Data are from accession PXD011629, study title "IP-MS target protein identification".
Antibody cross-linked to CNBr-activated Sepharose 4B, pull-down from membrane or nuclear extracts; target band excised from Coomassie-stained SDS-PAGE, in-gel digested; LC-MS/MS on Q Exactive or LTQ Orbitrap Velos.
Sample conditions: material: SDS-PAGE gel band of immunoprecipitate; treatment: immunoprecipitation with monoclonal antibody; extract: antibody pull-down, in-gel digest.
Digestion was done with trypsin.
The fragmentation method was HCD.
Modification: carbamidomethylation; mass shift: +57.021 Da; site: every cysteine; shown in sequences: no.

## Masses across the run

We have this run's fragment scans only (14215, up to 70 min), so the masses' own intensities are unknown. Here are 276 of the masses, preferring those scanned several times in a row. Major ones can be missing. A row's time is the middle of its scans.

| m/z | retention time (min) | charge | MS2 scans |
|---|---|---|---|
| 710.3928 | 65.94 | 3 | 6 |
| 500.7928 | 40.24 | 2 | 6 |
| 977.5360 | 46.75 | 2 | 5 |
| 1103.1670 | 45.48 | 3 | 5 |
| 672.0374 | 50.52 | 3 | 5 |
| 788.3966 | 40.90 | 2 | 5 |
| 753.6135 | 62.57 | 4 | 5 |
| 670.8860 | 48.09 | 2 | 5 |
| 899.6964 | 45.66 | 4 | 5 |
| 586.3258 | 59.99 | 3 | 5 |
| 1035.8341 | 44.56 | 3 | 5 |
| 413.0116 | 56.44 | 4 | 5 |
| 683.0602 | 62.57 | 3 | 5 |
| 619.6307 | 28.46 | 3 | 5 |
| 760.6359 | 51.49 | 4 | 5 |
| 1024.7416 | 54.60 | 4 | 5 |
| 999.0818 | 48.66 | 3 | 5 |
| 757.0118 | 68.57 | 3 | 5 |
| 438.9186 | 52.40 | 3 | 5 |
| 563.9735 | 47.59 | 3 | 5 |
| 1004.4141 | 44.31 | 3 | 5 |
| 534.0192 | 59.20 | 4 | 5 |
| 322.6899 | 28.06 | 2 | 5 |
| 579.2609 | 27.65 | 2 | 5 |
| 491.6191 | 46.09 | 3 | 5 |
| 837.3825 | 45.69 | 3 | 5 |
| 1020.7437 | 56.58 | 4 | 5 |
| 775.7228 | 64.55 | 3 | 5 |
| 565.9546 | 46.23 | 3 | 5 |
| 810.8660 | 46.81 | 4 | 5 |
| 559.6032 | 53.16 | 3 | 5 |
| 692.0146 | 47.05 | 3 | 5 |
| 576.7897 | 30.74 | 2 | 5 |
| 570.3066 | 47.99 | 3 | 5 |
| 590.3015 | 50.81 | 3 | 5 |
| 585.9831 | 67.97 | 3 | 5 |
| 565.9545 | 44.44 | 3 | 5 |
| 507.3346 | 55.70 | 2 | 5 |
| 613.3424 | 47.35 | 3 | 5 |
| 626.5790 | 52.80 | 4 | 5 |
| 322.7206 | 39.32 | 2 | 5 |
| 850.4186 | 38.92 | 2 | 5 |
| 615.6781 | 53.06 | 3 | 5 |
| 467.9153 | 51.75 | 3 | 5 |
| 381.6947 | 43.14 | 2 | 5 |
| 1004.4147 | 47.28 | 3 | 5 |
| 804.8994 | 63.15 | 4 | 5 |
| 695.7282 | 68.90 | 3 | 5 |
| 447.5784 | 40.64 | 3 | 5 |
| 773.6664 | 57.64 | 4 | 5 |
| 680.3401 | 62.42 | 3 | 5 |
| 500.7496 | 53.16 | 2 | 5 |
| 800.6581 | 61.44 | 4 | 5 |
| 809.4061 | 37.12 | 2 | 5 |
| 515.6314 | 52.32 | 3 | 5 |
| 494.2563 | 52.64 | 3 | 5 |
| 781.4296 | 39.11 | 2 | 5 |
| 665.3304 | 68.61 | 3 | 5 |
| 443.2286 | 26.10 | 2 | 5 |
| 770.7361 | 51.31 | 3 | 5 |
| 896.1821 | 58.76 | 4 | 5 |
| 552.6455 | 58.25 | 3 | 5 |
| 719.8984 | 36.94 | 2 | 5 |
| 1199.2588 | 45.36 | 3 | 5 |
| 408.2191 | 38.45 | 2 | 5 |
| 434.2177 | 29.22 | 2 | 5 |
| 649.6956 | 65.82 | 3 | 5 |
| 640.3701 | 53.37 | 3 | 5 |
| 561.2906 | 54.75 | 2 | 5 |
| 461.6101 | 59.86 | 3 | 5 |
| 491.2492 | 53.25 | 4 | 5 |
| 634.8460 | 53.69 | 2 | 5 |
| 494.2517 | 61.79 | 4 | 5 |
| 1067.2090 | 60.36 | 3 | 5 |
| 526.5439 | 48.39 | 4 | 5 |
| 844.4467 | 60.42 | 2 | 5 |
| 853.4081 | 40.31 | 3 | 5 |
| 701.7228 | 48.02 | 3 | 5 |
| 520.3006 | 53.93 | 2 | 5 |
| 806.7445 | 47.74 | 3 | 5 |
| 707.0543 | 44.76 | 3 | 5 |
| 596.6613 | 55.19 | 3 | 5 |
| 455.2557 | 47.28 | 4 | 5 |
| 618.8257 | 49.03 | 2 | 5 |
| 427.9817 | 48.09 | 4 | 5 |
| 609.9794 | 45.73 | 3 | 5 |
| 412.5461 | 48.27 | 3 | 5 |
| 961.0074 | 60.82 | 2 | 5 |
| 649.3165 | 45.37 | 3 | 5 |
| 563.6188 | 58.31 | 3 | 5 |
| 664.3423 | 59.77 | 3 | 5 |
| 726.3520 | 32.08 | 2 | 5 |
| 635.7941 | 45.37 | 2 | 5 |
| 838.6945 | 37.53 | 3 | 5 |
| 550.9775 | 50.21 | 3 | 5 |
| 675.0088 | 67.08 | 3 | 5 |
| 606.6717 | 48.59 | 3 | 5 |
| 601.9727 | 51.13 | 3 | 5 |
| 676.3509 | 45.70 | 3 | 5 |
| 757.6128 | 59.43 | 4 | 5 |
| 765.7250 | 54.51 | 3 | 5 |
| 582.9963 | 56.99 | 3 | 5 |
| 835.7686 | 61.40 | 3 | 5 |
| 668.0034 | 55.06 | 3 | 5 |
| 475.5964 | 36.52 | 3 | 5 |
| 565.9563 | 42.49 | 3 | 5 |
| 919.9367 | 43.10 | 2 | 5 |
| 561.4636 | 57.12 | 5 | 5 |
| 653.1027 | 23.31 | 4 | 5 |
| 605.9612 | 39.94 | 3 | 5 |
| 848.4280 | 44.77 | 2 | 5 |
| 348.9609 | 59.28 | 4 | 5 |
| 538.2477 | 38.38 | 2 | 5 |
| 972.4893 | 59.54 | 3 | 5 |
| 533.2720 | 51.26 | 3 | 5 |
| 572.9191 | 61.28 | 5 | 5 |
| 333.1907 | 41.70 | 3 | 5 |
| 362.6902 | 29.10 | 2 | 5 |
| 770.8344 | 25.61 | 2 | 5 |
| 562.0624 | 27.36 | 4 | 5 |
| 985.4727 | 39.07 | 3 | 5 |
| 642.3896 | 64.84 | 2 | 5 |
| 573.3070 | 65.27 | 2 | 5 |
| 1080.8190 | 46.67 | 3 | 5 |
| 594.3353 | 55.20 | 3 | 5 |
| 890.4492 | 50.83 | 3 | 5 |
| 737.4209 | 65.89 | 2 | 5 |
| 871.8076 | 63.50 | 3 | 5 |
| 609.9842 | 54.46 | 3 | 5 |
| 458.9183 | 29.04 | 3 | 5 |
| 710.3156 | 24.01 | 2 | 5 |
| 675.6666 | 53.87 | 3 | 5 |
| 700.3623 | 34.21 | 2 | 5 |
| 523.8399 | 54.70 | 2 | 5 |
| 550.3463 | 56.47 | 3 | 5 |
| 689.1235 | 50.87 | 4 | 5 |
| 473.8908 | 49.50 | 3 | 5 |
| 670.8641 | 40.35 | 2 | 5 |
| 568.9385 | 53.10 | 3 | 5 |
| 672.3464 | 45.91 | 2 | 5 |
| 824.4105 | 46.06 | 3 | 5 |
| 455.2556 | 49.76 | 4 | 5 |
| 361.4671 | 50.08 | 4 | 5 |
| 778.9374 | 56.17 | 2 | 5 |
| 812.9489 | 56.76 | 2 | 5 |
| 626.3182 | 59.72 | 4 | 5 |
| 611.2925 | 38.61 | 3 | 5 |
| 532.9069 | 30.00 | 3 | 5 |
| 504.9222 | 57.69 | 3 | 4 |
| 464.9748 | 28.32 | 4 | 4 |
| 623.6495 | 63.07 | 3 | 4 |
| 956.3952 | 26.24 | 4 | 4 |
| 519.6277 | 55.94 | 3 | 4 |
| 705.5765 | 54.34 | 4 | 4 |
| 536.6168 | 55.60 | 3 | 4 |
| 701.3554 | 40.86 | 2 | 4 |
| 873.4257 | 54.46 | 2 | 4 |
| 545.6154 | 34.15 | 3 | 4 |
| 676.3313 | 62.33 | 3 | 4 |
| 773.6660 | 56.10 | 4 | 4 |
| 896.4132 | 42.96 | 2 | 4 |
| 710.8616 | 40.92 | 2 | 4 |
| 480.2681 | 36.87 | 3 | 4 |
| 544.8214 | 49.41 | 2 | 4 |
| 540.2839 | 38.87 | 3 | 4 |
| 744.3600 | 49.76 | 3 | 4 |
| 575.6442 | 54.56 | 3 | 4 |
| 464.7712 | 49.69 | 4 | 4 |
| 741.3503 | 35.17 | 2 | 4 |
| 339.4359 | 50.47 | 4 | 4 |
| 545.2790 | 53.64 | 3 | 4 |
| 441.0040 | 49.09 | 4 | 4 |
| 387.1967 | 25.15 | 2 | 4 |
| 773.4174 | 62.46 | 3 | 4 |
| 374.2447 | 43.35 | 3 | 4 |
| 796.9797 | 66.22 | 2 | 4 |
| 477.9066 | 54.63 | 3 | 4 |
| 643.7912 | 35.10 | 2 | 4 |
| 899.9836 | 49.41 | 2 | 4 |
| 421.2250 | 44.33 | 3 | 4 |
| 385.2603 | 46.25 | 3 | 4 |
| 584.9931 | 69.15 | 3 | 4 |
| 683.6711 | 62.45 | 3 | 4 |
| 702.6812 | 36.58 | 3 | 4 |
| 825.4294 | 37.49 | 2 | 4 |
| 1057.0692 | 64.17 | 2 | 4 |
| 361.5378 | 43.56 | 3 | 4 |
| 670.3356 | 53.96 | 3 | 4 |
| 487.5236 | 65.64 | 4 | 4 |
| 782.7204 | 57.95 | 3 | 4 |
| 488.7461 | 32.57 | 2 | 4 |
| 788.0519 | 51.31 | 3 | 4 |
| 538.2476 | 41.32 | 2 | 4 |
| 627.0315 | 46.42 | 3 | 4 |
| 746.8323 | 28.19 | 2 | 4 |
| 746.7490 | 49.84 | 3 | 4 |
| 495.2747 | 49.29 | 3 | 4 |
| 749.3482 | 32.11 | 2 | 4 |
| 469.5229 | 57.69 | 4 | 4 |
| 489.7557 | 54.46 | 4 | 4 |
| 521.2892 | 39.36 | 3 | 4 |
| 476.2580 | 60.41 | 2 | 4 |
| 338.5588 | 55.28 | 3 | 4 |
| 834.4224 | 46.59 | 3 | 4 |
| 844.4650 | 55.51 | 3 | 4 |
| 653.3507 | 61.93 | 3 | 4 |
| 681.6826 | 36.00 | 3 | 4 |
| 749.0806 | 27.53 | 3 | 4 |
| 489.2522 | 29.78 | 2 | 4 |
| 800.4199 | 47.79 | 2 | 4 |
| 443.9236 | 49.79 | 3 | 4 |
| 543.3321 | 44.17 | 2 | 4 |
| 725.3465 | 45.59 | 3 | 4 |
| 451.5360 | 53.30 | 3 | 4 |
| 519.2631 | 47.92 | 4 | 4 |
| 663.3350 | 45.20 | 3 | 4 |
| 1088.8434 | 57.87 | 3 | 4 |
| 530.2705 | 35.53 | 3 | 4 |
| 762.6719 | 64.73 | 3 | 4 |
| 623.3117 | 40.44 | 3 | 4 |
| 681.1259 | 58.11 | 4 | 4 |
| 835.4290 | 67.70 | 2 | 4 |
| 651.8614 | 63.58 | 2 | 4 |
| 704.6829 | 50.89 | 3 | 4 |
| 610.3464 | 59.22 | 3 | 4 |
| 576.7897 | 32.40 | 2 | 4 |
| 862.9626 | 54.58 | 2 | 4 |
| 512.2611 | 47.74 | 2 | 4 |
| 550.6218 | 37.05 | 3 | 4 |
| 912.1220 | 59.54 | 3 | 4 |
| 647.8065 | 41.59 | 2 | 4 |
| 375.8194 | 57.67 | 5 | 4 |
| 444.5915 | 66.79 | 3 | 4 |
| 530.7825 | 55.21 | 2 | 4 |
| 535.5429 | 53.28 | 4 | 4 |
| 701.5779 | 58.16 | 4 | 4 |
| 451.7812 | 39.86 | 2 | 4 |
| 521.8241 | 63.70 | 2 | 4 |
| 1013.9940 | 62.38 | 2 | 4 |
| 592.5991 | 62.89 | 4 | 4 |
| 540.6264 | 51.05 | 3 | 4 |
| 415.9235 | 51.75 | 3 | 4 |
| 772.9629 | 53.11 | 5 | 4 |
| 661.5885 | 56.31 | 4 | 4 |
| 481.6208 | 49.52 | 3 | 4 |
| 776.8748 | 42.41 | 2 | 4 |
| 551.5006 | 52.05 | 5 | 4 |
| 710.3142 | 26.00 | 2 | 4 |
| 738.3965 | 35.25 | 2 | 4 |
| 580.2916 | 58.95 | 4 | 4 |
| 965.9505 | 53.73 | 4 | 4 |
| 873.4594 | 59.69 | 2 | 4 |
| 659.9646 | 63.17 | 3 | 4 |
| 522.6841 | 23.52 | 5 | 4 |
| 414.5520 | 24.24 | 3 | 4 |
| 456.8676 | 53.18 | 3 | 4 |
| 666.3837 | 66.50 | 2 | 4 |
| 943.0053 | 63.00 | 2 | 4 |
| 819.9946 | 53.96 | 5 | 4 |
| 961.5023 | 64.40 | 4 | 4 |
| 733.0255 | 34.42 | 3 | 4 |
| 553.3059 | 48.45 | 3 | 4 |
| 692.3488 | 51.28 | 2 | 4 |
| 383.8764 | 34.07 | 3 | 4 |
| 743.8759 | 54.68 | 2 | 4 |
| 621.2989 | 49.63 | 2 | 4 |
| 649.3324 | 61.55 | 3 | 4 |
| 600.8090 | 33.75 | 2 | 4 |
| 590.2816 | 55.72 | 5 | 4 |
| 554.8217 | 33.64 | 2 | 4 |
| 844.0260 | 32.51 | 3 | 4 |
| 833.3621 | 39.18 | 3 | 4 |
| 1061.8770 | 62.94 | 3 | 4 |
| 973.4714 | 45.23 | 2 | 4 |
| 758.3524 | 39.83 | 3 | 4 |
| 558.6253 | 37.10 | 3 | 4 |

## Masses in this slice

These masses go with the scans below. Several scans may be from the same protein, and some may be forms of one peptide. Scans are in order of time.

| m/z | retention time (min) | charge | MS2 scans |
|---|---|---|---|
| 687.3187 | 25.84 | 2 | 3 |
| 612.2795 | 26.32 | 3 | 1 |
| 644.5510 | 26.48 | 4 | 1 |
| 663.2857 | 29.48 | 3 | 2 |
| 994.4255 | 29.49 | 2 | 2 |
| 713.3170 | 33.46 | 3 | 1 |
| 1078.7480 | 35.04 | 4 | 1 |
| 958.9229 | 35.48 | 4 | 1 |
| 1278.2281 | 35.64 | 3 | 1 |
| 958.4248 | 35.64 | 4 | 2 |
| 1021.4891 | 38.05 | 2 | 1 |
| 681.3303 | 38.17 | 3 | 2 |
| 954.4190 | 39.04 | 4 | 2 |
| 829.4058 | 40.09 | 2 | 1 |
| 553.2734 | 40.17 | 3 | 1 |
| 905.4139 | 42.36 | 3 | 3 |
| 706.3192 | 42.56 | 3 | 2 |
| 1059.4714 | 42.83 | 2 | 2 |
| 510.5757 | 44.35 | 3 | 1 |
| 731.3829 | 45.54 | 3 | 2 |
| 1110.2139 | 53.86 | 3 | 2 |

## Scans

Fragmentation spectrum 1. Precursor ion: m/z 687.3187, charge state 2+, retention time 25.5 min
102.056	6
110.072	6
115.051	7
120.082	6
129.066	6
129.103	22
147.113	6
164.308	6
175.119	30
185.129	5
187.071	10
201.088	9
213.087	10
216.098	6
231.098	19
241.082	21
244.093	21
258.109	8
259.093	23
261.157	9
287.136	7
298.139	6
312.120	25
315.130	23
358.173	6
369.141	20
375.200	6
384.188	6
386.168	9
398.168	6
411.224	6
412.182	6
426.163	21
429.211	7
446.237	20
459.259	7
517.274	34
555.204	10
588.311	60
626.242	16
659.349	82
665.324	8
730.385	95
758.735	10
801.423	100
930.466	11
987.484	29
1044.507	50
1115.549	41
Fragment annotation: y1 +R = 175.119; y3 +AE = 375.200; y4 +A = 446.237; y5 +A = 517.274; y6 +A = 588.311; y7 +A = 659.349; y8 +A = 730.385; y9 +A = 801.423; y10 +E = 930.466; y11 +G = 987.484; y12 +G = 1044.507; y13 +A = 1115.549; b2 +EE = 259.093; y2-NH3 = 287.136; y3-NH3 = 358.173; y4-NH3 = 429.211; b2-H2O = 241.082; b3-H2O = 312.120; b4-H2O = 369.141; b5-H2O = 426.163; b6-H2O = 555.204; b7-H2O = 626.242; a1 = 102.056; a2 = 231.098; internal GG = 115.051; internal AG = 129.066; internal GE = 187.071; internal EA = 201.088; internal GGE = 244.093; internal EAG = 258.109; internal EAGG = 315.130
Interpretation: EEAGGEAAAAAAAER
ID confidence: very high
Source protein: AT-rich interactive domain-containing protein 1A (ARID1A, O14497, Homo sapiens)

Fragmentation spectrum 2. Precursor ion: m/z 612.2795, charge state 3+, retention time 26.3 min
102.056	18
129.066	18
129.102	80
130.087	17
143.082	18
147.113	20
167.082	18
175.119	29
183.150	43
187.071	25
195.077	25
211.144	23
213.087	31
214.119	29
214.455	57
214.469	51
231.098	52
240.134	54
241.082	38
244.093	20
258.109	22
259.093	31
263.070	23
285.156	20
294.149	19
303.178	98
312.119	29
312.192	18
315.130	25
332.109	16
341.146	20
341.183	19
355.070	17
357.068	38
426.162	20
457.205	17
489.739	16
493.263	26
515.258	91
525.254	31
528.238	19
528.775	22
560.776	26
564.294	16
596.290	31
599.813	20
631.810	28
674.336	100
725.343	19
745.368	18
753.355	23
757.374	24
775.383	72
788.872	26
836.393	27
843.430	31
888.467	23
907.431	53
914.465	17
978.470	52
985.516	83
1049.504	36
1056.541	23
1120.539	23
Against scan 1, the neutral mass is about 461.19 Da heavier. The peaks in common include that scan's b2. Shifted by that mass: scan 1's y3 to 836.393 (y7 here), y4 to 907.431 (y8 here), y5 to 978.470 (y9 here), y6 to 1049.504 (y10 here), y7 to 1120.539 (y11 here).
Fragment annotation: y1 +K = 147.113; y2 +M(+15.99) = 294.149; y7 = 836.393; y8 +A = 907.431; y9 +A = 978.470; y9^2 = 489.739; y10 +A = 1049.504; y10^2 = 525.254; y11 +A = 1120.539; y11^2 = 560.776; y12^2 +A = 596.290; y13^2 +A = 631.810; y16^2 +GGE = 753.355; y17^2 +A = 788.872; b2 +EE = 259.093; y1-H2O = 129.102; y1-NH3 = 130.087; y8-CH4SO = 843.430; y9-CH4SO = 914.465; y11-CH4SO = 1056.541; y11-CH4SO^2 = 528.775; y12-CH4SO^2 = 564.294; y13-CH4SO^2 = 599.813; b2-H2O = 241.082; b3-H2O = 312.119; b5-H2O = 426.162; a1 = 102.056; a2 = 231.098; internal AAA = 214.119; internal GGE = 244.093; internal EAG = 258.109; internal AAAA = 285.156; internal EAGG = 315.130
Interpretation: EEAGGEAAAAAAAERGEM(+15.99)K
ID confidence: very high
Source protein: AT-rich interactive domain-containing protein 1A (ARID1A, O14497, Homo sapiens)

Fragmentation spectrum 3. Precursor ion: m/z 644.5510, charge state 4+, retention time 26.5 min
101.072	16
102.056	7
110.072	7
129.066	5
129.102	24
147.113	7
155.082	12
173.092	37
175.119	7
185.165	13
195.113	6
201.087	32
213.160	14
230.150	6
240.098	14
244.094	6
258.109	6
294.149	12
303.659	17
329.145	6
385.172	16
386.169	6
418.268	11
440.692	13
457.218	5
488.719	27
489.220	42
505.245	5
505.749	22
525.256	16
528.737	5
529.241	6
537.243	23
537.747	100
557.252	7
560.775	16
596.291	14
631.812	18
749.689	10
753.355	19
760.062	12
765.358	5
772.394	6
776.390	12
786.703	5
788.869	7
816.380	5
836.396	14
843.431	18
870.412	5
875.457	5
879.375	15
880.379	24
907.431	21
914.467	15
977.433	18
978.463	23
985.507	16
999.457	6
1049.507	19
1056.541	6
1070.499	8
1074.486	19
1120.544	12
Against scan 2, the neutral mass is about 740.36 Da heavier. Shared peaks include scan 2's y10, y10^2, y11, y11^2, y12^2, y13^2, y16^2 and y17^2. Moved by the same mass: scan 2's b2 to 999.457 (b8 here).
Fragment annotation: y1 +K = 147.113; y2 +M(+15.99) = 294.149; y6 = 765.358; y7 +A = 836.396; y8 +A = 907.431; y9 +A = 978.463; y10 +A = 1049.507; y10^2 = 525.256; y11 +A = 1120.544; y11^2 = 560.775; y12^2 +A = 596.291; y13^2 +A = 631.812; y16^2 +GGE = 753.355; y17^2 +A = 788.869; y22^3 = 749.689; b2 +AE = 201.087; b3 +Q = 329.145; b7 = 870.412; b8 +E = 999.457; y1-H2O = 129.102; y2-CH4SO = 230.150; y7-CH4SO = 772.394; y8-CH4SO = 843.431; y9-CH4SO = 914.467; y10-CH4SO = 985.507; y11-CH4SO = 1056.541; a2 = 173.092; internal EAG-H2O = 240.098; internal GGE = 244.094; internal EAG = 258.109; internal EQQ = 386.169; Q immonium = 101.072; E immonium = 102.056
Interpretation: AEQQQREEAGGEAAAAAAAERGEM(+15.99)K
ID confidence: very high
Source protein: AT-rich interactive domain-containing protein 1A (ARID1A, O14497, Homo sapiens)

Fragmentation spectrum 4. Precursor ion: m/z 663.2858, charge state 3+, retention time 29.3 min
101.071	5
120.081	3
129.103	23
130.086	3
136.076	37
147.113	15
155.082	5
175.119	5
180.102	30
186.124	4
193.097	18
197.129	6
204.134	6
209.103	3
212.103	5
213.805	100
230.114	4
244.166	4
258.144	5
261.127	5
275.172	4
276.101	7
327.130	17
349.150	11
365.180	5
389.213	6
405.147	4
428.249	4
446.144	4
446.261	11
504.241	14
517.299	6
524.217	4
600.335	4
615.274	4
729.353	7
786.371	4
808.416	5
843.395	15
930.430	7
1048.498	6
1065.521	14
Fragment annotation: y1 +K = 147.113; y2 +G = 204.134; y3 +A = 275.172; y5 +GG = 389.213; y6 +D = 504.241; y8 +PQ = 729.353; y8^2 = 365.180; y9 +G = 786.371; y10 +G = 843.395; y11 +S = 930.430; b3 +GYQ = 349.150; y1-H2O = 129.103; y1-NH3 = 130.086; y2-H2O = 186.124; y3-NH3 = 258.144; y7-NH3 = 615.274; a2 = 193.097; internal PGG = 212.103; internal PGGD = 327.130; Q immonium = 101.071; Y immonium = 136.076
Interpretation: GYQGYPGGDYSGGPQDGGAGK
ID confidence: very high
Source protein: AT-rich interactive domain-containing protein 1A (ARID1A, O14497, Homo sapiens)

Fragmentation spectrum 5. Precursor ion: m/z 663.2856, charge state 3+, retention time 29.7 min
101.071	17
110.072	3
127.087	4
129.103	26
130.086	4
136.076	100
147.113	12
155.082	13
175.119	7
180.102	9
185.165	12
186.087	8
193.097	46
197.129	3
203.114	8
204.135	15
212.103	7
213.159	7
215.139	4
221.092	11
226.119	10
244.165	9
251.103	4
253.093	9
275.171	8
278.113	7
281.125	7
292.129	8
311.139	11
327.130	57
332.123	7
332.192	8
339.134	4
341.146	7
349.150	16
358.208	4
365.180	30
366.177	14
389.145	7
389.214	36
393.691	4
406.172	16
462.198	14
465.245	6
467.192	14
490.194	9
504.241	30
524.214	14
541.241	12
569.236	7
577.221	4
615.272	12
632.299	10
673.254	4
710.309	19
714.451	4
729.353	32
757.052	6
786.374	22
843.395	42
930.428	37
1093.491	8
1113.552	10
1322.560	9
Same precursor as scan 4 and at about the same time. Recurring here: scan 4's y3, y5, y6, y8, y8^2, y9, y10 and y11.
Fragment annotation: y1 +K = 147.113; y2 +G = 204.135; y3 +A = 275.171; y4 +G = 332.192; y5 +G = 389.214; y6 +D = 504.241; y7 +Q = 632.299; y8 +P = 729.353; y8^2 = 365.180; y9 +G = 786.374; y9^2 = 393.691; y10 +G = 843.395; y11 +S = 930.428; y12 +Y = 1093.491; y15 +GGD = 1322.560; y16^2 +P = 710.309; b2 +GY = 221.092; b3 +Q = 349.150; b4 +G = 406.172; b5 +Y = 569.236; y1-H2O = 129.103; y1-NH3 = 130.086; y7-NH3 = 615.272; b3-NH3 = 332.123; b4-NH3 = 389.145; a2 = 193.097; a5 = 541.241; internal PG-CO = 127.087; internal PG = 155.082; internal QG = 186.087; internal PGG = 212.103; internal PQ = 226.119; internal YS = 251.103; internal YQ = 292.129; internal PGGD = 327.130; internal PQD = 341.146; internal PGGDY = 490.194; internal PGGDYS = 577.221; Q immonium = 101.071; Y immonium = 136.076
Interpretation: GYQGYPGGDYSGGPQDGGAGK
ID confidence: very high
Source protein: AT-rich interactive domain-containing protein 1A (ARID1A, O14497, Homo sapiens)

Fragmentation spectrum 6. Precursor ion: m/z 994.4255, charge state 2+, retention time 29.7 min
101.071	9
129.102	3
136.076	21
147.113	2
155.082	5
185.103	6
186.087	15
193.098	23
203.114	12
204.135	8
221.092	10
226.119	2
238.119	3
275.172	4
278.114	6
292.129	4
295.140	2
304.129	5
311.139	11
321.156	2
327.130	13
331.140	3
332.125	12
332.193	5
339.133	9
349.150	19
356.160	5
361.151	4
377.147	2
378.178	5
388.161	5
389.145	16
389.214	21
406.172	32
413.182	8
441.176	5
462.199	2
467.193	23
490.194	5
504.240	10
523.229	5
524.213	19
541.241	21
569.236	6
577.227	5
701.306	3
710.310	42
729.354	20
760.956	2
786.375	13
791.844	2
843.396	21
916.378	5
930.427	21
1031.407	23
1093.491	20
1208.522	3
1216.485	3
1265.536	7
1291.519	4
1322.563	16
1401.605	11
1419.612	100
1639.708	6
The same neutral mass as scan 4, in a different charge state and at about the same time. Shared peaks include scan 4's y2, y3, y5, y6, y8, y9, y10 and y11.
Fragment annotation: y1 +K = 147.113; y2 +G = 204.135; y3 +A = 275.172; y4 +G = 332.193; y5 +G = 389.214; y6 +D = 504.240; y8 +PQ = 729.354; y9 +G = 786.375; y10 +G = 843.396; y11 +S = 930.427; y12 +Y = 1093.491; y13 +D = 1208.522; y14 +G = 1265.536; y15 +G = 1322.563; y16 +P = 1419.612; y16^2 = 710.310; y17^2 +Y = 791.844; y18 +G = 1639.708; b2 +GY = 221.092; b3 +Q = 349.150; b4 +G = 406.172; b5 +Y = 569.236; y1-H2O = 129.102; y16-H2O = 1401.605; y16-H2O^2 = 701.306; b3-H2O = 331.140; b3-NH3 = 332.125; b4-H2O = 388.161; b4-NH3 = 389.145; a2 = 193.098; a3 = 321.156; a4 = 378.178; a5 = 541.241; internal PG = 155.082; internal QG = 186.087; internal PQ = 226.119; internal YQ = 292.129; internal PGGD = 327.130; internal PGGDY = 490.194; internal PGGDYS = 577.227; Q immonium = 101.071; Y immonium = 136.076
Interpretation: GYQGYPGGDYSGGPQDGGAGK
ID confidence: very high
Source protein: AT-rich interactive domain-containing protein 1A (ARID1A, O14497, Homo sapiens)

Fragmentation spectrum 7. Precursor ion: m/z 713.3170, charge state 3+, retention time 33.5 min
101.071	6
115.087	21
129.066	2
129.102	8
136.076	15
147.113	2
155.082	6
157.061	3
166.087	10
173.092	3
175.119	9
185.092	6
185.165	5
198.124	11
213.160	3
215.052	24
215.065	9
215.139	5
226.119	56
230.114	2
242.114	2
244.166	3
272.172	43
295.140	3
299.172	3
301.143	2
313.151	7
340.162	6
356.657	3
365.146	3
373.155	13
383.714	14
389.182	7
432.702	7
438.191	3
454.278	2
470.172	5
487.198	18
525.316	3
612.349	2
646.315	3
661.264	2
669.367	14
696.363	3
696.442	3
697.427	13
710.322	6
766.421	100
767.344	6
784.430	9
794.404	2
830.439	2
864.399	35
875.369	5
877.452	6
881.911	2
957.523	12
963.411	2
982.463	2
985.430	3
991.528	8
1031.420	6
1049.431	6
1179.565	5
Fragment annotation: y1 +R = 175.119; y2 +P = 272.172; y6 = 710.322; y7 +G = 767.344; y8 +P = 864.399; y8^2 = 432.702; b3 +NPQ = 340.162; b4 +M(+15.99) = 487.198; b7 +PQY = 875.369; b9 +SS = 1049.431; y4-H3PO4 = 454.278; y5-H3PO4 = 525.316; y6-H3PO4 = 612.349; y7-H3PO4 = 669.367; y8-H3PO4 = 766.421; y8-H3PO4^2 = 383.714; y10-H3PO4 = 991.528; b4-NH3 = 470.172; b9-H2O = 1031.420; internal PG = 155.082; internal SP = 185.092; internal PQ-CO = 198.124; internal PQ = 226.119; internal PGS = 242.114; internal SPQ-H2O = 295.140; internal SPQ = 313.151; internal PQM(+15.99) = 373.155; internal PQY = 389.182; Q immonium = 101.071; Y immonium = 136.076
Interpretation: NPQM(+15.99)PQYSSPQPGSALS(+79.97)PR
ID confidence: very high
Source protein: AT-rich interactive domain-containing protein 1A (ARID1A, O14497, Homo sapiens)

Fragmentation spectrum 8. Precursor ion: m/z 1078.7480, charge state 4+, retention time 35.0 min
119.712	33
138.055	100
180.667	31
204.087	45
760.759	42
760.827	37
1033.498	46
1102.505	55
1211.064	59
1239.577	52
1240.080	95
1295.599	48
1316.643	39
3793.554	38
Fragment annotation: y9 = 1033.498; y12 +PGQ(+0.98) = 1316.643; y24^2 = 1240.080; b10 = 1102.505; y25-NH3^2 = 1295.599
Interpretation: MRPQPYGGTNPYSQQQGPPSGPQQGHGYPGQ(+0.98)PYGSQTPQR
ID confidence: very low
Runners-up: MRPQPYGGTNPYSQQQGPPSGPQQGHGYPGQPYGSQTPQR isolated at M+1 (very low); MRPQPYGGTNPYSQ(+0.98)QQGPPSGPQQGHGYPGQPYGSQTPQR (very low)
Source protein: AT-rich interactive domain-containing protein 1A (ARID1A, O14497, Homo sapiens), if the peptide is right

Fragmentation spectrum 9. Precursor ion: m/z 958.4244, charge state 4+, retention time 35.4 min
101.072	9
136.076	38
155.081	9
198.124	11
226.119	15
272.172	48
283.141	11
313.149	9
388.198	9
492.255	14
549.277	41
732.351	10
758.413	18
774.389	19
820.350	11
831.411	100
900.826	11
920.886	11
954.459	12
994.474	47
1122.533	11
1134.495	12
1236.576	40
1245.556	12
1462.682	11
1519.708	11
Fragment annotation: y2 +PR = 272.172; y4 +GY = 492.255; y5 +G = 549.277; y7 +PQ = 774.389; y8 +G = 831.411; y9 +Y = 994.474; y10 +Q = 1122.533; y12 +GG = 1236.576; b2 +QP = 226.119; b3 +S = 313.149; b12-NH3 = 1134.495; a1 = 101.072; a2 = 198.124; internal GP = 155.081; internal GPQ = 283.141; Y immonium = 136.076
Interpretation: QPSGGQIHTGMGSYQQNSM(+15.99)GSYGPQGGQYGPQGGYPR
ID confidence: low
Runners-up: QPSGGQIHTGM(+15.99)GSYQQNSMGSYGPQGGQYGPQGGYPR (low)
Source protein: AT-rich interactive domain-containing protein 1A (ARID1A, O14497, Homo sapiens)

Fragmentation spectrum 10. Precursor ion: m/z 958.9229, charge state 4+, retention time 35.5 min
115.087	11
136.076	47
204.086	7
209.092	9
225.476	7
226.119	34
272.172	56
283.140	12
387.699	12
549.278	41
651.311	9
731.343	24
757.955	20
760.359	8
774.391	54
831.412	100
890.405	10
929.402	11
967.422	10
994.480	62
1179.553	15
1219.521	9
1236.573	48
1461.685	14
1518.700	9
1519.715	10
Fragment annotation: y2 +PR = 272.172; y5 +GGY = 549.278; y7 +PQ = 774.391; y7^2 = 387.699; y8 +G = 831.412; y9 +Y = 994.480; y11 +GQ = 1179.553; y12 +G = 1236.573; y14 +PQ = 1461.685; y14^2 = 731.343; y15 +G = 1518.700; b2 +QP = 226.119; b2-NH3 = 209.092; b7-NH3 = 651.311; internal GPQ = 283.140; Y immonium = 136.076; y15+i = 1519.715
Interpretation: QPSGGQIHTGMGSYQQNSM(+15.99)GSYGPQGGQYGPQGGYPR isolated at M+2
ID confidence: low
Runners-up: QPSGGQIHTGM(+15.99)GSYQQNSMGSYGPQGGQYGPQGGYPR isolated at M+2 (low)
Source protein: AT-rich interactive domain-containing protein 1A (ARID1A, O14497, Homo sapiens)

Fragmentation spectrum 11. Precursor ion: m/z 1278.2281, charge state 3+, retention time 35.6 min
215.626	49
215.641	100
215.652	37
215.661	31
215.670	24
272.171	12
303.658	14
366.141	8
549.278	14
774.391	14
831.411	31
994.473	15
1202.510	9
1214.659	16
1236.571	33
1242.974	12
Fragment annotation: y2 +PR = 272.171; y5 +GGY = 549.278; y7 +PQ = 774.391; y8 +G = 831.411; y9 +Y = 994.473; y12 +GGQ = 1236.571
Interpretation: QPSGGQIHTGMGSYQQNSM(+15.99)GSYGPQGGQYGPQGGYPR isolated at M+2
ID confidence: very low
Runners-up: QPSGGQIHTGM(+15.99)GSYQQNSMGSYGPQGGQYGPQGGYPR isolated at M+2 (very low)
Source protein: AT-rich interactive domain-containing protein 1A (ARID1A, O14497, Homo sapiens), if the peptide is right

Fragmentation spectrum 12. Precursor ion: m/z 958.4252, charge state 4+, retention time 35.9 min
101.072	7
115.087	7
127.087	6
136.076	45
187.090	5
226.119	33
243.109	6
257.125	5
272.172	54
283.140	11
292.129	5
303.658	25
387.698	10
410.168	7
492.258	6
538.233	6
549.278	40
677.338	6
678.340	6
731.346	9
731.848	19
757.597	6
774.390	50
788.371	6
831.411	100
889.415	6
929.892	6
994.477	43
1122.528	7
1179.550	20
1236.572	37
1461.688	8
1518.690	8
Fragment annotation: y2 +PR = 272.172; y4 +GY = 492.258; y5 +G = 549.278; y6 +Q = 677.338; y7 +P = 774.390; y7^2 = 387.698; y8 +G = 831.411; y9 +Y = 994.477; y10 +Q = 1122.528; y11 +G = 1179.550; y12 +G = 1236.572; y14 +PQ = 1461.688; y14^2 = 731.346; b2 +QP = 226.119; b5-NH3 = 410.168; b8-NH3 = 788.371; b9-NH3 = 889.415; a1 = 101.072; internal QN = 243.109; internal QQ = 257.125; internal GPQ = 283.140; internal YQ = 292.129; Y immonium = 136.076
Interpretation: QPSGGQIHTGMGSYQQNSM(+15.99)GSYGPQGGQYGPQGGYPR
ID confidence: low
Runners-up: QPSGGQIHTGM(+15.99)GSYQQNSMGSYGPQGGQYGPQGGYPR (low)
Source protein: AT-rich interactive domain-containing protein 1A (ARID1A, O14497, Homo sapiens)

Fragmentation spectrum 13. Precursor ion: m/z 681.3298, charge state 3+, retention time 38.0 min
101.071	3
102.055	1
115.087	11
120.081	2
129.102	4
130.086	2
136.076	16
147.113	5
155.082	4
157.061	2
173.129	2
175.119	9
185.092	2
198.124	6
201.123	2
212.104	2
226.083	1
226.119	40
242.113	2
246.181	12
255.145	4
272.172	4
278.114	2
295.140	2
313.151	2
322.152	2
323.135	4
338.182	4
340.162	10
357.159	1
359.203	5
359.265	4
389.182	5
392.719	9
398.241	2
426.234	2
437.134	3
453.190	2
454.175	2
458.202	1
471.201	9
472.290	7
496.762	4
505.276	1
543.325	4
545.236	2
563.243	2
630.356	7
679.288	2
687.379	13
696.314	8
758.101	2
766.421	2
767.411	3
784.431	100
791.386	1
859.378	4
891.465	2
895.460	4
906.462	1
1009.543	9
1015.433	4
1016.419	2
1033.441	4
Relative to scan 7, the neutral mass is about 95.96 Da lighter. The peaks in common include that scan's b3, y1 and y2.
Fragment annotation: y1 +R = 175.119; y2 +P = 272.172; y3 +S = 359.203; y4 +L = 472.290; y5 +A = 543.325; y6 +S = 630.356; y7 +G = 687.379; y8 +P = 784.431; y8^2 = 392.719; y10 +PQ = 1009.543; y10^2 = 505.276; b2 +NP = 212.104; b3 +Q = 340.162; b4 +M = 471.201; b6 +PQ = 696.314; b7 +Y = 859.378; b9 +SS = 1033.441; y2-NH3 = 255.145; y8-H2O = 766.421; y8-NH3 = 767.411; y9-NH3 = 895.460; y10-NH3^2 = 496.762; b3-H2O = 322.152; b3-NH3 = 323.135; b4-H2O = 453.190; b4-NH3 = 454.175; b6-NH3 = 679.288; b9-H2O = 1015.433; b9-NH3 = 1016.419; internal PG = 155.082; internal LS-CO = 173.129; internal SP = 185.092; internal PQ-CO = 198.124; internal LS = 201.123; internal PQ = 226.119; internal PGS = 242.113; internal SPQ-H2O = 295.140; internal SPQ = 313.151; internal PQM = 357.159; internal PQY = 389.182; internal PGSAL = 426.234; internal PQYSS = 563.243; Q immonium = 101.071; Y immonium = 136.076
Interpretation: NPQMPQYSSPQPGSALSPR
ID confidence: very high
Source protein: AT-rich interactive domain-containing protein 1A (ARID1A, O14497, Homo sapiens)

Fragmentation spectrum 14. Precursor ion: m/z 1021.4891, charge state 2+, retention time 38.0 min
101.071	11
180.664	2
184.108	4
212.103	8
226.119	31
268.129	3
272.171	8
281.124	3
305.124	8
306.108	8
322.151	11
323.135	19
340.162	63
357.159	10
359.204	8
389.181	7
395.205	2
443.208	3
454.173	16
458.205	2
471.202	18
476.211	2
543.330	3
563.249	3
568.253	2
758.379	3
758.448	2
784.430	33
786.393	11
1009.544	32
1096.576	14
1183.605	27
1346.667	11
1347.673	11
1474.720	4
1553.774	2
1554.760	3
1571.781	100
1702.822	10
Same neutral mass as scan 13, in a different charge state and at about the same time. Recurring here: that scan's b2, b3, b4, y2, y3, y5, y8 and y10.
Fragment annotation: y2 +PR = 272.171; y3 +S = 359.204; y5 +AL = 543.330; y8 +PGS = 784.430; y10 +PQ = 1009.544; y11 +S = 1096.576; y12 +S = 1183.605; y13 +Y = 1346.667; y14 +Q = 1474.720; y15 +P = 1571.781; y15^2 = 786.393; y16 +M = 1702.822; b2 +NP = 212.103; b3 +Q = 340.162; b4 +M = 471.202; b5 +P = 568.253; y15-H2O = 1553.774; y15-NH3 = 1554.760; b3-H2O = 322.151; b3-NH3 = 323.135; b4-NH3 = 454.173; a2 = 184.108; a4 = 443.208; internal PQ = 226.119; internal PQM = 357.159; internal PQY = 389.181; internal PQYS = 476.211; internal PQYSS = 563.249; Q immonium = 101.071; y13+i = 1347.673
Interpretation: NPQMPQYSSPQPGSALSPR
ID confidence: very high
Source protein: AT-rich interactive domain-containing protein 1A (ARID1A, O14497, Homo sapiens)

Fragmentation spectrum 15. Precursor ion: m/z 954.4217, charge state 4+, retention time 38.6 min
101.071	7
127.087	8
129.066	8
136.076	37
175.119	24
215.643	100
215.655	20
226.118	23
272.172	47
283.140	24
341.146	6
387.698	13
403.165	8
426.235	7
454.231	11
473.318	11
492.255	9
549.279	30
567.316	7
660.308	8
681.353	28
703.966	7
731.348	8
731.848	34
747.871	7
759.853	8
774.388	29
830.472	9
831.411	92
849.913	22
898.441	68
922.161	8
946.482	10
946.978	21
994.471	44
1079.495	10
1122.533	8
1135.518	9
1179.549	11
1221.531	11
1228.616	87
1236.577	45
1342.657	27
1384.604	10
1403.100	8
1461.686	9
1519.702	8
Fragment annotation: y1 +R = 175.119; y2 +P = 272.172; y4 +GY = 492.255; y5 +G = 549.279; y7 +PQ = 774.388; y7^2 = 387.698; y8 +G = 831.411; y9 +Y = 994.471; y10 +Q = 1122.533; y11 +G = 1179.549; y12 +G = 1236.577; y14 +PQ = 1461.686; y14^2 = 731.348; y15^2 +G = 759.853; b2 +QP = 226.118; y6-NH3 = 660.308; b13-NH3 = 1221.531; b14-NH3 = 1384.604; a1 = 101.071; internal GPQ = 283.140; Y immonium = 136.076
Interpretation: QPSGGQIHTGMGSYQQNSMGSYGPQGGQYGPQGGYPR
ID confidence: high
Source protein: AT-rich interactive domain-containing protein 1A (ARID1A, O14497, Homo sapiens)

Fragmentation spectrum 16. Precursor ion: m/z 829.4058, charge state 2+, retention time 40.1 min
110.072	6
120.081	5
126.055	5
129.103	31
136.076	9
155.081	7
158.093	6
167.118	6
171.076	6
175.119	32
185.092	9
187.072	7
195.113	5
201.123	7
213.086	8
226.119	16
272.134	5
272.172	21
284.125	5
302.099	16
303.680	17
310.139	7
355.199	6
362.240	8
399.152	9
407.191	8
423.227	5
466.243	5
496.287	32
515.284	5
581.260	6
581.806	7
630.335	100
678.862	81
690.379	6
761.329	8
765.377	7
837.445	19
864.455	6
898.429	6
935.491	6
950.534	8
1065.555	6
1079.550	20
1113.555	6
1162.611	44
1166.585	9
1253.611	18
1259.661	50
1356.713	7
Fragment annotation: y3 +SKK = 362.240; y7 = 690.379; y8 +F = 837.445; y9 +I = 950.534; y10 +D = 1065.555; y11 +P = 1162.611; y11^2 = 581.806; y12 +P = 1259.661; y12^2 = 630.335; y13 +P = 1356.713; y13^2 = 678.862; b2 +GE = 187.072; b3 +D = 302.099; b4 +P = 399.152; y1-H2O = 129.103; internal PP-CO = 167.118; internal DP-CO = 185.092; internal PP = 195.113; internal DP = 213.086; internal DPP = 310.139; internal DPPP = 407.191; internal PPDI = 423.227; F immonium = 120.081
Interpretation: GEDPPPDIFAAADSKK
ID confidence: very high
Source protein: AT-rich interactive domain-containing protein 1A (ARID1A, O14497, Homo sapiens)

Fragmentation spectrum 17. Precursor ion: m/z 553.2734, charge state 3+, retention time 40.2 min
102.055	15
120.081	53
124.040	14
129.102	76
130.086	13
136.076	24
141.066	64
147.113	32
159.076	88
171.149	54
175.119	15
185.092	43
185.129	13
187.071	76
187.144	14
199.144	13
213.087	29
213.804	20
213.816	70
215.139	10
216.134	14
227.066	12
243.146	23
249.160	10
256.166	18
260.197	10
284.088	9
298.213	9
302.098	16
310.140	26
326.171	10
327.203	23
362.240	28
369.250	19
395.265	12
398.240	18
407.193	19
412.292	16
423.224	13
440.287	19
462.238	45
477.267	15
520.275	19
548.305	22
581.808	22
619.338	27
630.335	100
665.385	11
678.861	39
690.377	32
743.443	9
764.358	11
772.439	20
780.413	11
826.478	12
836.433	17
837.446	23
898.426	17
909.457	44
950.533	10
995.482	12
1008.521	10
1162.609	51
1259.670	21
The same neutral mass as scan 16, at another charge and at about the same time. Shared peaks include scan 16's y7, y8, y9, y11, y11^2, y12, y12^2 and y13^2.
Fragment annotation: y1 +K = 147.113; y3 +SK = 362.240; y4 +D = 477.267; y5 +A = 548.305; y6 +A = 619.338; y7 +A = 690.377; y8 +F = 837.446; y9 +I = 950.533; y11 +PD = 1162.609; y11^2 = 581.808; y12 +P = 1259.670; y12^2 = 630.335; y13^2 +P = 678.861; b2 +GE = 187.071; b3 +D = 302.098; y1-H2O = 129.102; y1-NH3 = 130.086; b3-H2O = 284.088; a2 = 159.076; internal DP-CO = 185.092; internal DP = 213.087; internal SK = 216.134; internal DPP = 310.140; internal PDI = 326.171; internal DPPP = 407.193; internal PPDI = 423.224; internal PPPDI = 520.275; E immonium = 102.055; F immonium = 120.081
Interpretation: GEDPPPDIFAAADSKK
ID confidence: very high
Source protein: AT-rich interactive domain-containing protein 1A (ARID1A, O14497, Homo sapiens)

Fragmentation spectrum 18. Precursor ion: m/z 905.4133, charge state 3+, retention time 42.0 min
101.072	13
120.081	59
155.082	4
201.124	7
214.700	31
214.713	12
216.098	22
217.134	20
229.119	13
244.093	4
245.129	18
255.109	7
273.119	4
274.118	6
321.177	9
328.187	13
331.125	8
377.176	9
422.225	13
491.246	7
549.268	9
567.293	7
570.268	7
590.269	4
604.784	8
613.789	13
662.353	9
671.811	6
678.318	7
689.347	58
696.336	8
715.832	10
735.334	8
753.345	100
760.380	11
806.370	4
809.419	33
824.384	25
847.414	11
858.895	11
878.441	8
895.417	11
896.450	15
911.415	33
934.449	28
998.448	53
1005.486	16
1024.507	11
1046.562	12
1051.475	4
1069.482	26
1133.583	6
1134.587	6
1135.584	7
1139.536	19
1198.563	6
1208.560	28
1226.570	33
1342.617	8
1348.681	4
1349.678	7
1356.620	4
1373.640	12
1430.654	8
Fragment annotation: y3 +SSK = 321.177; y4 +T = 422.225; y7 +PSM(+15.99) = 753.345; y7^2 = 377.176; y8 +A = 824.384; y9 +S = 911.415; y10 +S = 998.448; y11 +A = 1069.482; b2 +FP = 245.129; b5 +PPQ = 567.293; b6 +E = 696.336; b7 +L = 809.419; b8 +S = 896.450; b9 +Q = 1024.507; b10 +D = 1139.536; b11 +S = 1226.570; b12 +F = 1373.640; b13 +G = 1430.654; y7-CH4SO = 689.347; y7-H2O = 735.334; y8-CH4SO = 760.380; y8-H2O = 806.370; y9-CH4SO = 847.414; y10-CH4SO = 934.449; y11-CH4SO = 1005.486; y11-H2O = 1051.475; y12-H2O^2 = 590.269; b8-H2O = 878.441; b11-H2O = 1208.560; b12-NH3 = 1356.620; a2 = 217.134; internal LS = 201.124; internal SQ = 216.098; internal QD = 244.093; internal GSQ-H2O = 255.109; internal GSQ = 273.119; internal SQD = 331.125; internal PPPQE = 549.268; internal PPPQEL = 662.353; Q immonium = 101.072; F immonium = 120.081
Interpretation: FPPPQELSQDSFGSQASSAPSM(+15.99)TSSK
ID confidence: high
Runners-up: PFPPQELSQDSFGSQASSAPSM(+15.99)TSSK (very low)
Source protein: AT-rich interactive domain-containing protein 1A (ARID1A, O14497, Homo sapiens)

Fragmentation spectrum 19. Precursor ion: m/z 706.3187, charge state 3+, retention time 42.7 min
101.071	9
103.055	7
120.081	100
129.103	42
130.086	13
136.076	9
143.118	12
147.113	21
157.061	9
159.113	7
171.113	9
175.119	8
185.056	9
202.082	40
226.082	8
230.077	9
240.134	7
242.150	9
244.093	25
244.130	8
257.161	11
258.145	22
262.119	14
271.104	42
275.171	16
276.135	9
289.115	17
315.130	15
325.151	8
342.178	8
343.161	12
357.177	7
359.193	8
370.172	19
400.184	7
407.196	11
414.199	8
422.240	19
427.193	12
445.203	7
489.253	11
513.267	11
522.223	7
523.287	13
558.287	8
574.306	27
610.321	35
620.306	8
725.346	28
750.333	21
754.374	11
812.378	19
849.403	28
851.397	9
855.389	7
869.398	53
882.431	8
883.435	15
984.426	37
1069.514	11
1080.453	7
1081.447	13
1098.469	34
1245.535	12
Fragment annotation: y1 +K = 147.113; y2 +Q = 275.171; y3 +F = 422.240; y4 +T = 523.287; y5 +S = 610.321; y6 +D = 725.346; y7 +S = 812.378; y8 +G = 869.398; y9 +D = 984.426; y10 +N = 1098.469; y11 +F = 1245.535; b2 +SN = 202.082; b3 +S = 289.115; b5 +VG = 445.203; b6 +I = 558.287; y1-H2O = 129.103; y1-NH3 = 130.086; y2-H2O = 257.161; y2-NH3 = 258.145; y8-H2O = 851.397; y10-H2O = 1080.453; y10-NH3 = 1081.447; b2-NH3 = 185.056; b3-H2O = 271.104; b4-H2O = 370.172; b5-H2O = 427.193; b9-NH3 = 855.389; internal GI-CO = 143.118; internal GI = 171.113; internal ND = 230.077; internal IQ = 242.150; internal QD = 244.093; internal SVG = 244.130; internal FN = 262.119; internal FQ = 276.135; internal QDA = 315.130; internal IQD = 357.177; internal GIQD = 414.199; Q immonium = 101.071; F immonium = 120.081
Interpretation: SNSVGIQDAFNDGSDSTFQK
ID confidence: very high
Source protein: AT-rich interactive domain-containing protein 1A (ARID1A, O14497, Homo sapiens)

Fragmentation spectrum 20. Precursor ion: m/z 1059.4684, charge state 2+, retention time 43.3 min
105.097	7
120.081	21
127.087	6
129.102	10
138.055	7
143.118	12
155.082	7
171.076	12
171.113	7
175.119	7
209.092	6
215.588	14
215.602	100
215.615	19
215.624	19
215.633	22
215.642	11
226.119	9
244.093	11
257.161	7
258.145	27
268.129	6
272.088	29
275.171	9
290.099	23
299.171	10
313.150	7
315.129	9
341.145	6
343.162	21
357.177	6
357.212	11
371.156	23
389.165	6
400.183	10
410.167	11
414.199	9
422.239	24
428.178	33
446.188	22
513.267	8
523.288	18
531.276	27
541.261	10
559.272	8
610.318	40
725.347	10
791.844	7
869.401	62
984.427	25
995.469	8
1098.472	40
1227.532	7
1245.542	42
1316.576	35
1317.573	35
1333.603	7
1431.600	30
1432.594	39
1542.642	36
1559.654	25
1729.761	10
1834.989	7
Relative to scan 19, the neutral mass is about 0.99 Da heavier. Shared peaks include scan 19's y3, y4, y5, y6, y8, y9, y10 and y11. Moved by the same mass: scan 19's b3 to 290.099, b5 to 446.188, b6 to 559.272.
Fragment annotation: y2 +QK = 275.171; y3 +F = 422.239; y4 +T = 523.288; y5 +S = 610.318; y6 +D = 725.347; y8 +GS = 869.401; y9 +D = 984.427; y10 +N = 1098.472; y11 +F = 1245.542; y12 +A = 1316.576; y13 +D = 1431.600; y14 +Q = 1559.654; y16 +GI = 1729.761; b3 +SN(+0.98)S = 290.099; b4 +V = 389.165; b5 +G = 446.188; b6 +I = 559.272; y1-H2O = 129.102; y2-H2O = 257.161; y2-NH3 = 258.145; y11-H2O = 1227.532; y14-NH3 = 1542.642; b3-H2O = 272.088; b4-H2O = 371.156; b5-H2O = 428.178; b6-H2O = 541.261; a6 = 531.276; internal GI-CO = 143.118; internal GI = 171.113; internal QD = 244.093; internal GIQ = 299.171; internal QDA = 315.129; internal IQD = 357.177; internal SVGI = 357.212; internal GIQD = 414.199; F immonium = 120.081; y12+i = 1317.573; y13+i = 1432.594
Interpretation: SN(+0.98)SVGIQDAFNDGSDSTFQK
ID confidence: very high
Source protein: AT-rich interactive domain-containing protein 1A (ARID1A, O14497, Homo sapiens)

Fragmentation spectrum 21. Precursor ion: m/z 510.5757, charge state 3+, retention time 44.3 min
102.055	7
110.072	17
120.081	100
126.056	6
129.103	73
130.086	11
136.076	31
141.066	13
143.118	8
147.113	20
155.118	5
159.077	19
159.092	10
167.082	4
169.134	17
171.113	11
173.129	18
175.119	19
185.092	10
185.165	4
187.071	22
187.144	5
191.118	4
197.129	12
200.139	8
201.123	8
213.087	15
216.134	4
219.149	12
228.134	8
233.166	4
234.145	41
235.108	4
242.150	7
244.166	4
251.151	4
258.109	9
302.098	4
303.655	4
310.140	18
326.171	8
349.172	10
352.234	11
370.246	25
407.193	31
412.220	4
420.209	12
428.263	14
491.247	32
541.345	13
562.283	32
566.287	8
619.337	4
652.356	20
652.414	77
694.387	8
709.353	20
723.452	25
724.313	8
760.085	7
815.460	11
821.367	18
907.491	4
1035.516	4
Against scan 16, this peptide measures about 128.09 Da lighter. Recurring here: scan 16's b2 and b3. Shifted by that mass, divided by the ion's charge: that scan's y3 to 234.145 (y2 here), y7 to 562.283 (y6 here), y8 to 709.353 (y7 here), y12^2 to 566.287 (y11^2 here).
Fragment annotation: y1 +K = 147.113; y2 +S = 234.145; y3 +D = 349.172; y4 +A = 420.209; y5 +A = 491.247; y6 +A = 562.283; y7 +F = 709.353; y11^2 = 566.287; b2 +GE = 187.071; b3 +D = 302.098; b8 = 821.367; y1-H2O = 129.103; y1-NH3 = 130.086; y2-H2O = 216.134; a2 = 159.077; internal AAD = 258.109; internal DPP = 310.140; internal PDI = 326.171; internal DPPP = 407.193; E immonium = 102.055; F immonium = 120.081
Interpretation: GEDPPPDIFAAADSK
ID confidence: very high
Source protein: AT-rich interactive domain-containing protein 1A (ARID1A, O14497, Homo sapiens)

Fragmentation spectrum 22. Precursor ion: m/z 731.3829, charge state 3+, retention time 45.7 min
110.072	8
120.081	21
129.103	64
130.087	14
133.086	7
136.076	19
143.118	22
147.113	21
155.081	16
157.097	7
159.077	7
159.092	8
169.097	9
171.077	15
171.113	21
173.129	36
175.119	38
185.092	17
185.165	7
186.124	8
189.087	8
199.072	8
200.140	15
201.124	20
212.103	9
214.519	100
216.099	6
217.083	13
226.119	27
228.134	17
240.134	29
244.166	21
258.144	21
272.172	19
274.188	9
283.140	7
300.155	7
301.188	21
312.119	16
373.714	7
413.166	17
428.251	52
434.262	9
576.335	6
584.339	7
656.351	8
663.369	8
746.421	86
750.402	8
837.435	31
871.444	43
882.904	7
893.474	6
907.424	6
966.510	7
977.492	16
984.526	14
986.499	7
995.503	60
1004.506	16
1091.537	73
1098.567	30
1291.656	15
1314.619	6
Fragment annotation: y1 +K = 147.113; y4 +SSL = 434.262; y6 +AA = 576.335; y7 +S = 663.369; y8 +S = 750.402; y9 +S = 837.435; y11 +GT = 995.503; b5 = 656.351; b7 +TN = 871.444; b8 +L = 984.526; b9 +N = 1098.567; y1-H2O = 129.103; y1-NH3 = 130.087; y11-H2O = 977.492; b8-H2O = 966.510; internal VGT-H2O = 240.134; internal VGT = 258.144; W immonium = 159.092
Interpretation: WRELATNLNVGTSSSAASSLK
ID confidence: very high
Source protein: AT-rich interactive domain-containing protein 1A (ARID1A, O14497, Homo sapiens) (or a close relative)

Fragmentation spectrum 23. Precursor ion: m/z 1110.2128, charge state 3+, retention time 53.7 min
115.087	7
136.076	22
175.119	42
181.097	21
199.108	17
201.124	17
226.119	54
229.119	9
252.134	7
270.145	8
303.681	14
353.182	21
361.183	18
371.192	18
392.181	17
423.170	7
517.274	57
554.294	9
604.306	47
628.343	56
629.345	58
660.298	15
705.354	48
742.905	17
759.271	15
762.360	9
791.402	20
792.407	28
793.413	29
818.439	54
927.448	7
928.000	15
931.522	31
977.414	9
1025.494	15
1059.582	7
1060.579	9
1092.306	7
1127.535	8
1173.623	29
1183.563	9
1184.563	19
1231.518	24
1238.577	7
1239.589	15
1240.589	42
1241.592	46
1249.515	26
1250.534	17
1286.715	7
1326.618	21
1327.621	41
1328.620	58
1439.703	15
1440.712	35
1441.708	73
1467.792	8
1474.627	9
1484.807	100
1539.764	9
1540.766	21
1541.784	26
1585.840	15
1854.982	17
Fragment annotation: y1 +R = 175.119; y5 = 517.274; y6 +S = 604.306; y7 +T = 705.354; y7^2 = 353.182; y8 +L = 818.439; y9 +L = 931.522; y10 +Q = 1059.582; y11 +N = 1173.623; y12 +L = 1286.715; y14 +PT = 1484.807; y14^2 = 742.905; y15 +T = 1585.840; y18 +PTA = 1854.982; y18^2 = 928.000; b4 = 423.170; b12 = 977.414; b16 = 1249.515; b18 +PQ = 1474.627; y14-NH3 = 1467.792; b16-H2O = 1231.518; internal PTA-H2O = 252.134; internal PTA = 270.145; internal PTAT = 371.192; internal PTLNQ = 554.294; y10+i = 1060.579
Interpretation: FGAM(+15.99)GGGGPSAAGGGTPQPTATPTLNQLLTSPSSAR
ID confidence: high
Source protein: AT-rich interactive domain-containing protein 1A (ARID1A, O14497, Homo sapiens)

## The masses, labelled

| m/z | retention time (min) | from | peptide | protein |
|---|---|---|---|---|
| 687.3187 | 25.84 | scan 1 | EEAGGEAAAAAAAER | ARID1A |
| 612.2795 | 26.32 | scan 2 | EEAGGEAAAAAAAERGEM(+15.99)K | ARID1A |
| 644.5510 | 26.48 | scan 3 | AEQQQREEAGGEAAAAAAAERGEM(+15.99)K | ARID1A |
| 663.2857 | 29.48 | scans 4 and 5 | GYQGYPGGDYSGGPQDGGAGK | ARID1A |
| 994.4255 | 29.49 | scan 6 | GYQGYPGGDYSGGPQDGGAGK | ARID1A |
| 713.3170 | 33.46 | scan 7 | NPQM(+15.99)PQYSSPQPGSALS(+79.97)PR | ARID1A |
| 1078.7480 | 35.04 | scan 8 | MRPQPYGGTNPYSQQQGPPSGPQQGHGYPGQ(+0.98)PYGSQTPQR (only a guess) | ARID1A, if the peptide is right |
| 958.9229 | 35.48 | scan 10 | QPSGGQIHTGMGSYQQNSM(+15.99)GSYGPQGGQYGPQGGYPR isolated at M+2 (site uncertain) | ARID1A |
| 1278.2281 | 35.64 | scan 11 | QPSGGQIHTGMGSYQQNSM(+15.99)GSYGPQGGQYGPQGGYPR isolated at M+2 (only a guess) | ARID1A, if the peptide is right |
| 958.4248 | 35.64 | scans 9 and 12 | QPSGGQIHTGMGSYQQNSM(+15.99)GSYGPQGGQYGPQGGYPR (site uncertain) | ARID1A |
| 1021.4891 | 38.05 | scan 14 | NPQMPQYSSPQPGSALSPR | ARID1A |
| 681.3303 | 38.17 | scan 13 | NPQMPQYSSPQPGSALSPR | ARID1A |
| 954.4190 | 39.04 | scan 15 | QPSGGQIHTGMGSYQQNSMGSYGPQGGQYGPQGGYPR | ARID1A |
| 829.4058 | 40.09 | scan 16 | GEDPPPDIFAAADSKK | ARID1A |
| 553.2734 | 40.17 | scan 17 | GEDPPPDIFAAADSKK | ARID1A |
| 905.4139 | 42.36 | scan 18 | FPPPQELSQDSFGSQASSAPSM(+15.99)TSSK | ARID1A |
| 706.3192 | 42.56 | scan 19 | SNSVGIQDAFNDGSDSTFQK | ARID1A |
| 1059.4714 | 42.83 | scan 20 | SN(+0.98)SVGIQDAFNDGSDSTFQK | ARID1A |
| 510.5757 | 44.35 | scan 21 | GEDPPPDIFAAADSK | ARID1A |
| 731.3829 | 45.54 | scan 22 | WRELATNLNVGTSSSAASSLK | ARID1A (or a close relative) |
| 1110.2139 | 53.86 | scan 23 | FGAM(+15.99)GGGGPSAAGGGTPQPTATPTLNQLLTSPSSAR | ARID1A |

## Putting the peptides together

- Scans 1, 2, 3, 4, 5, 6, 7, 9, 10, 12, 13, 14, 15, 16, 17, 18, 19, 20, 21, 22 and 23: 12 peptides of AT-rich interactive domain-containing protein 1A (ARID1A, O14497, Homo sapiens). These scans cover residues 27-51, 271-327, 597-622, 756-811, 1073-1093, 1110-1125 and 1182-1201 of its 2285 residues. 1 of the peptides could also come from a close relative. Scans 8 and 11 may belong here too.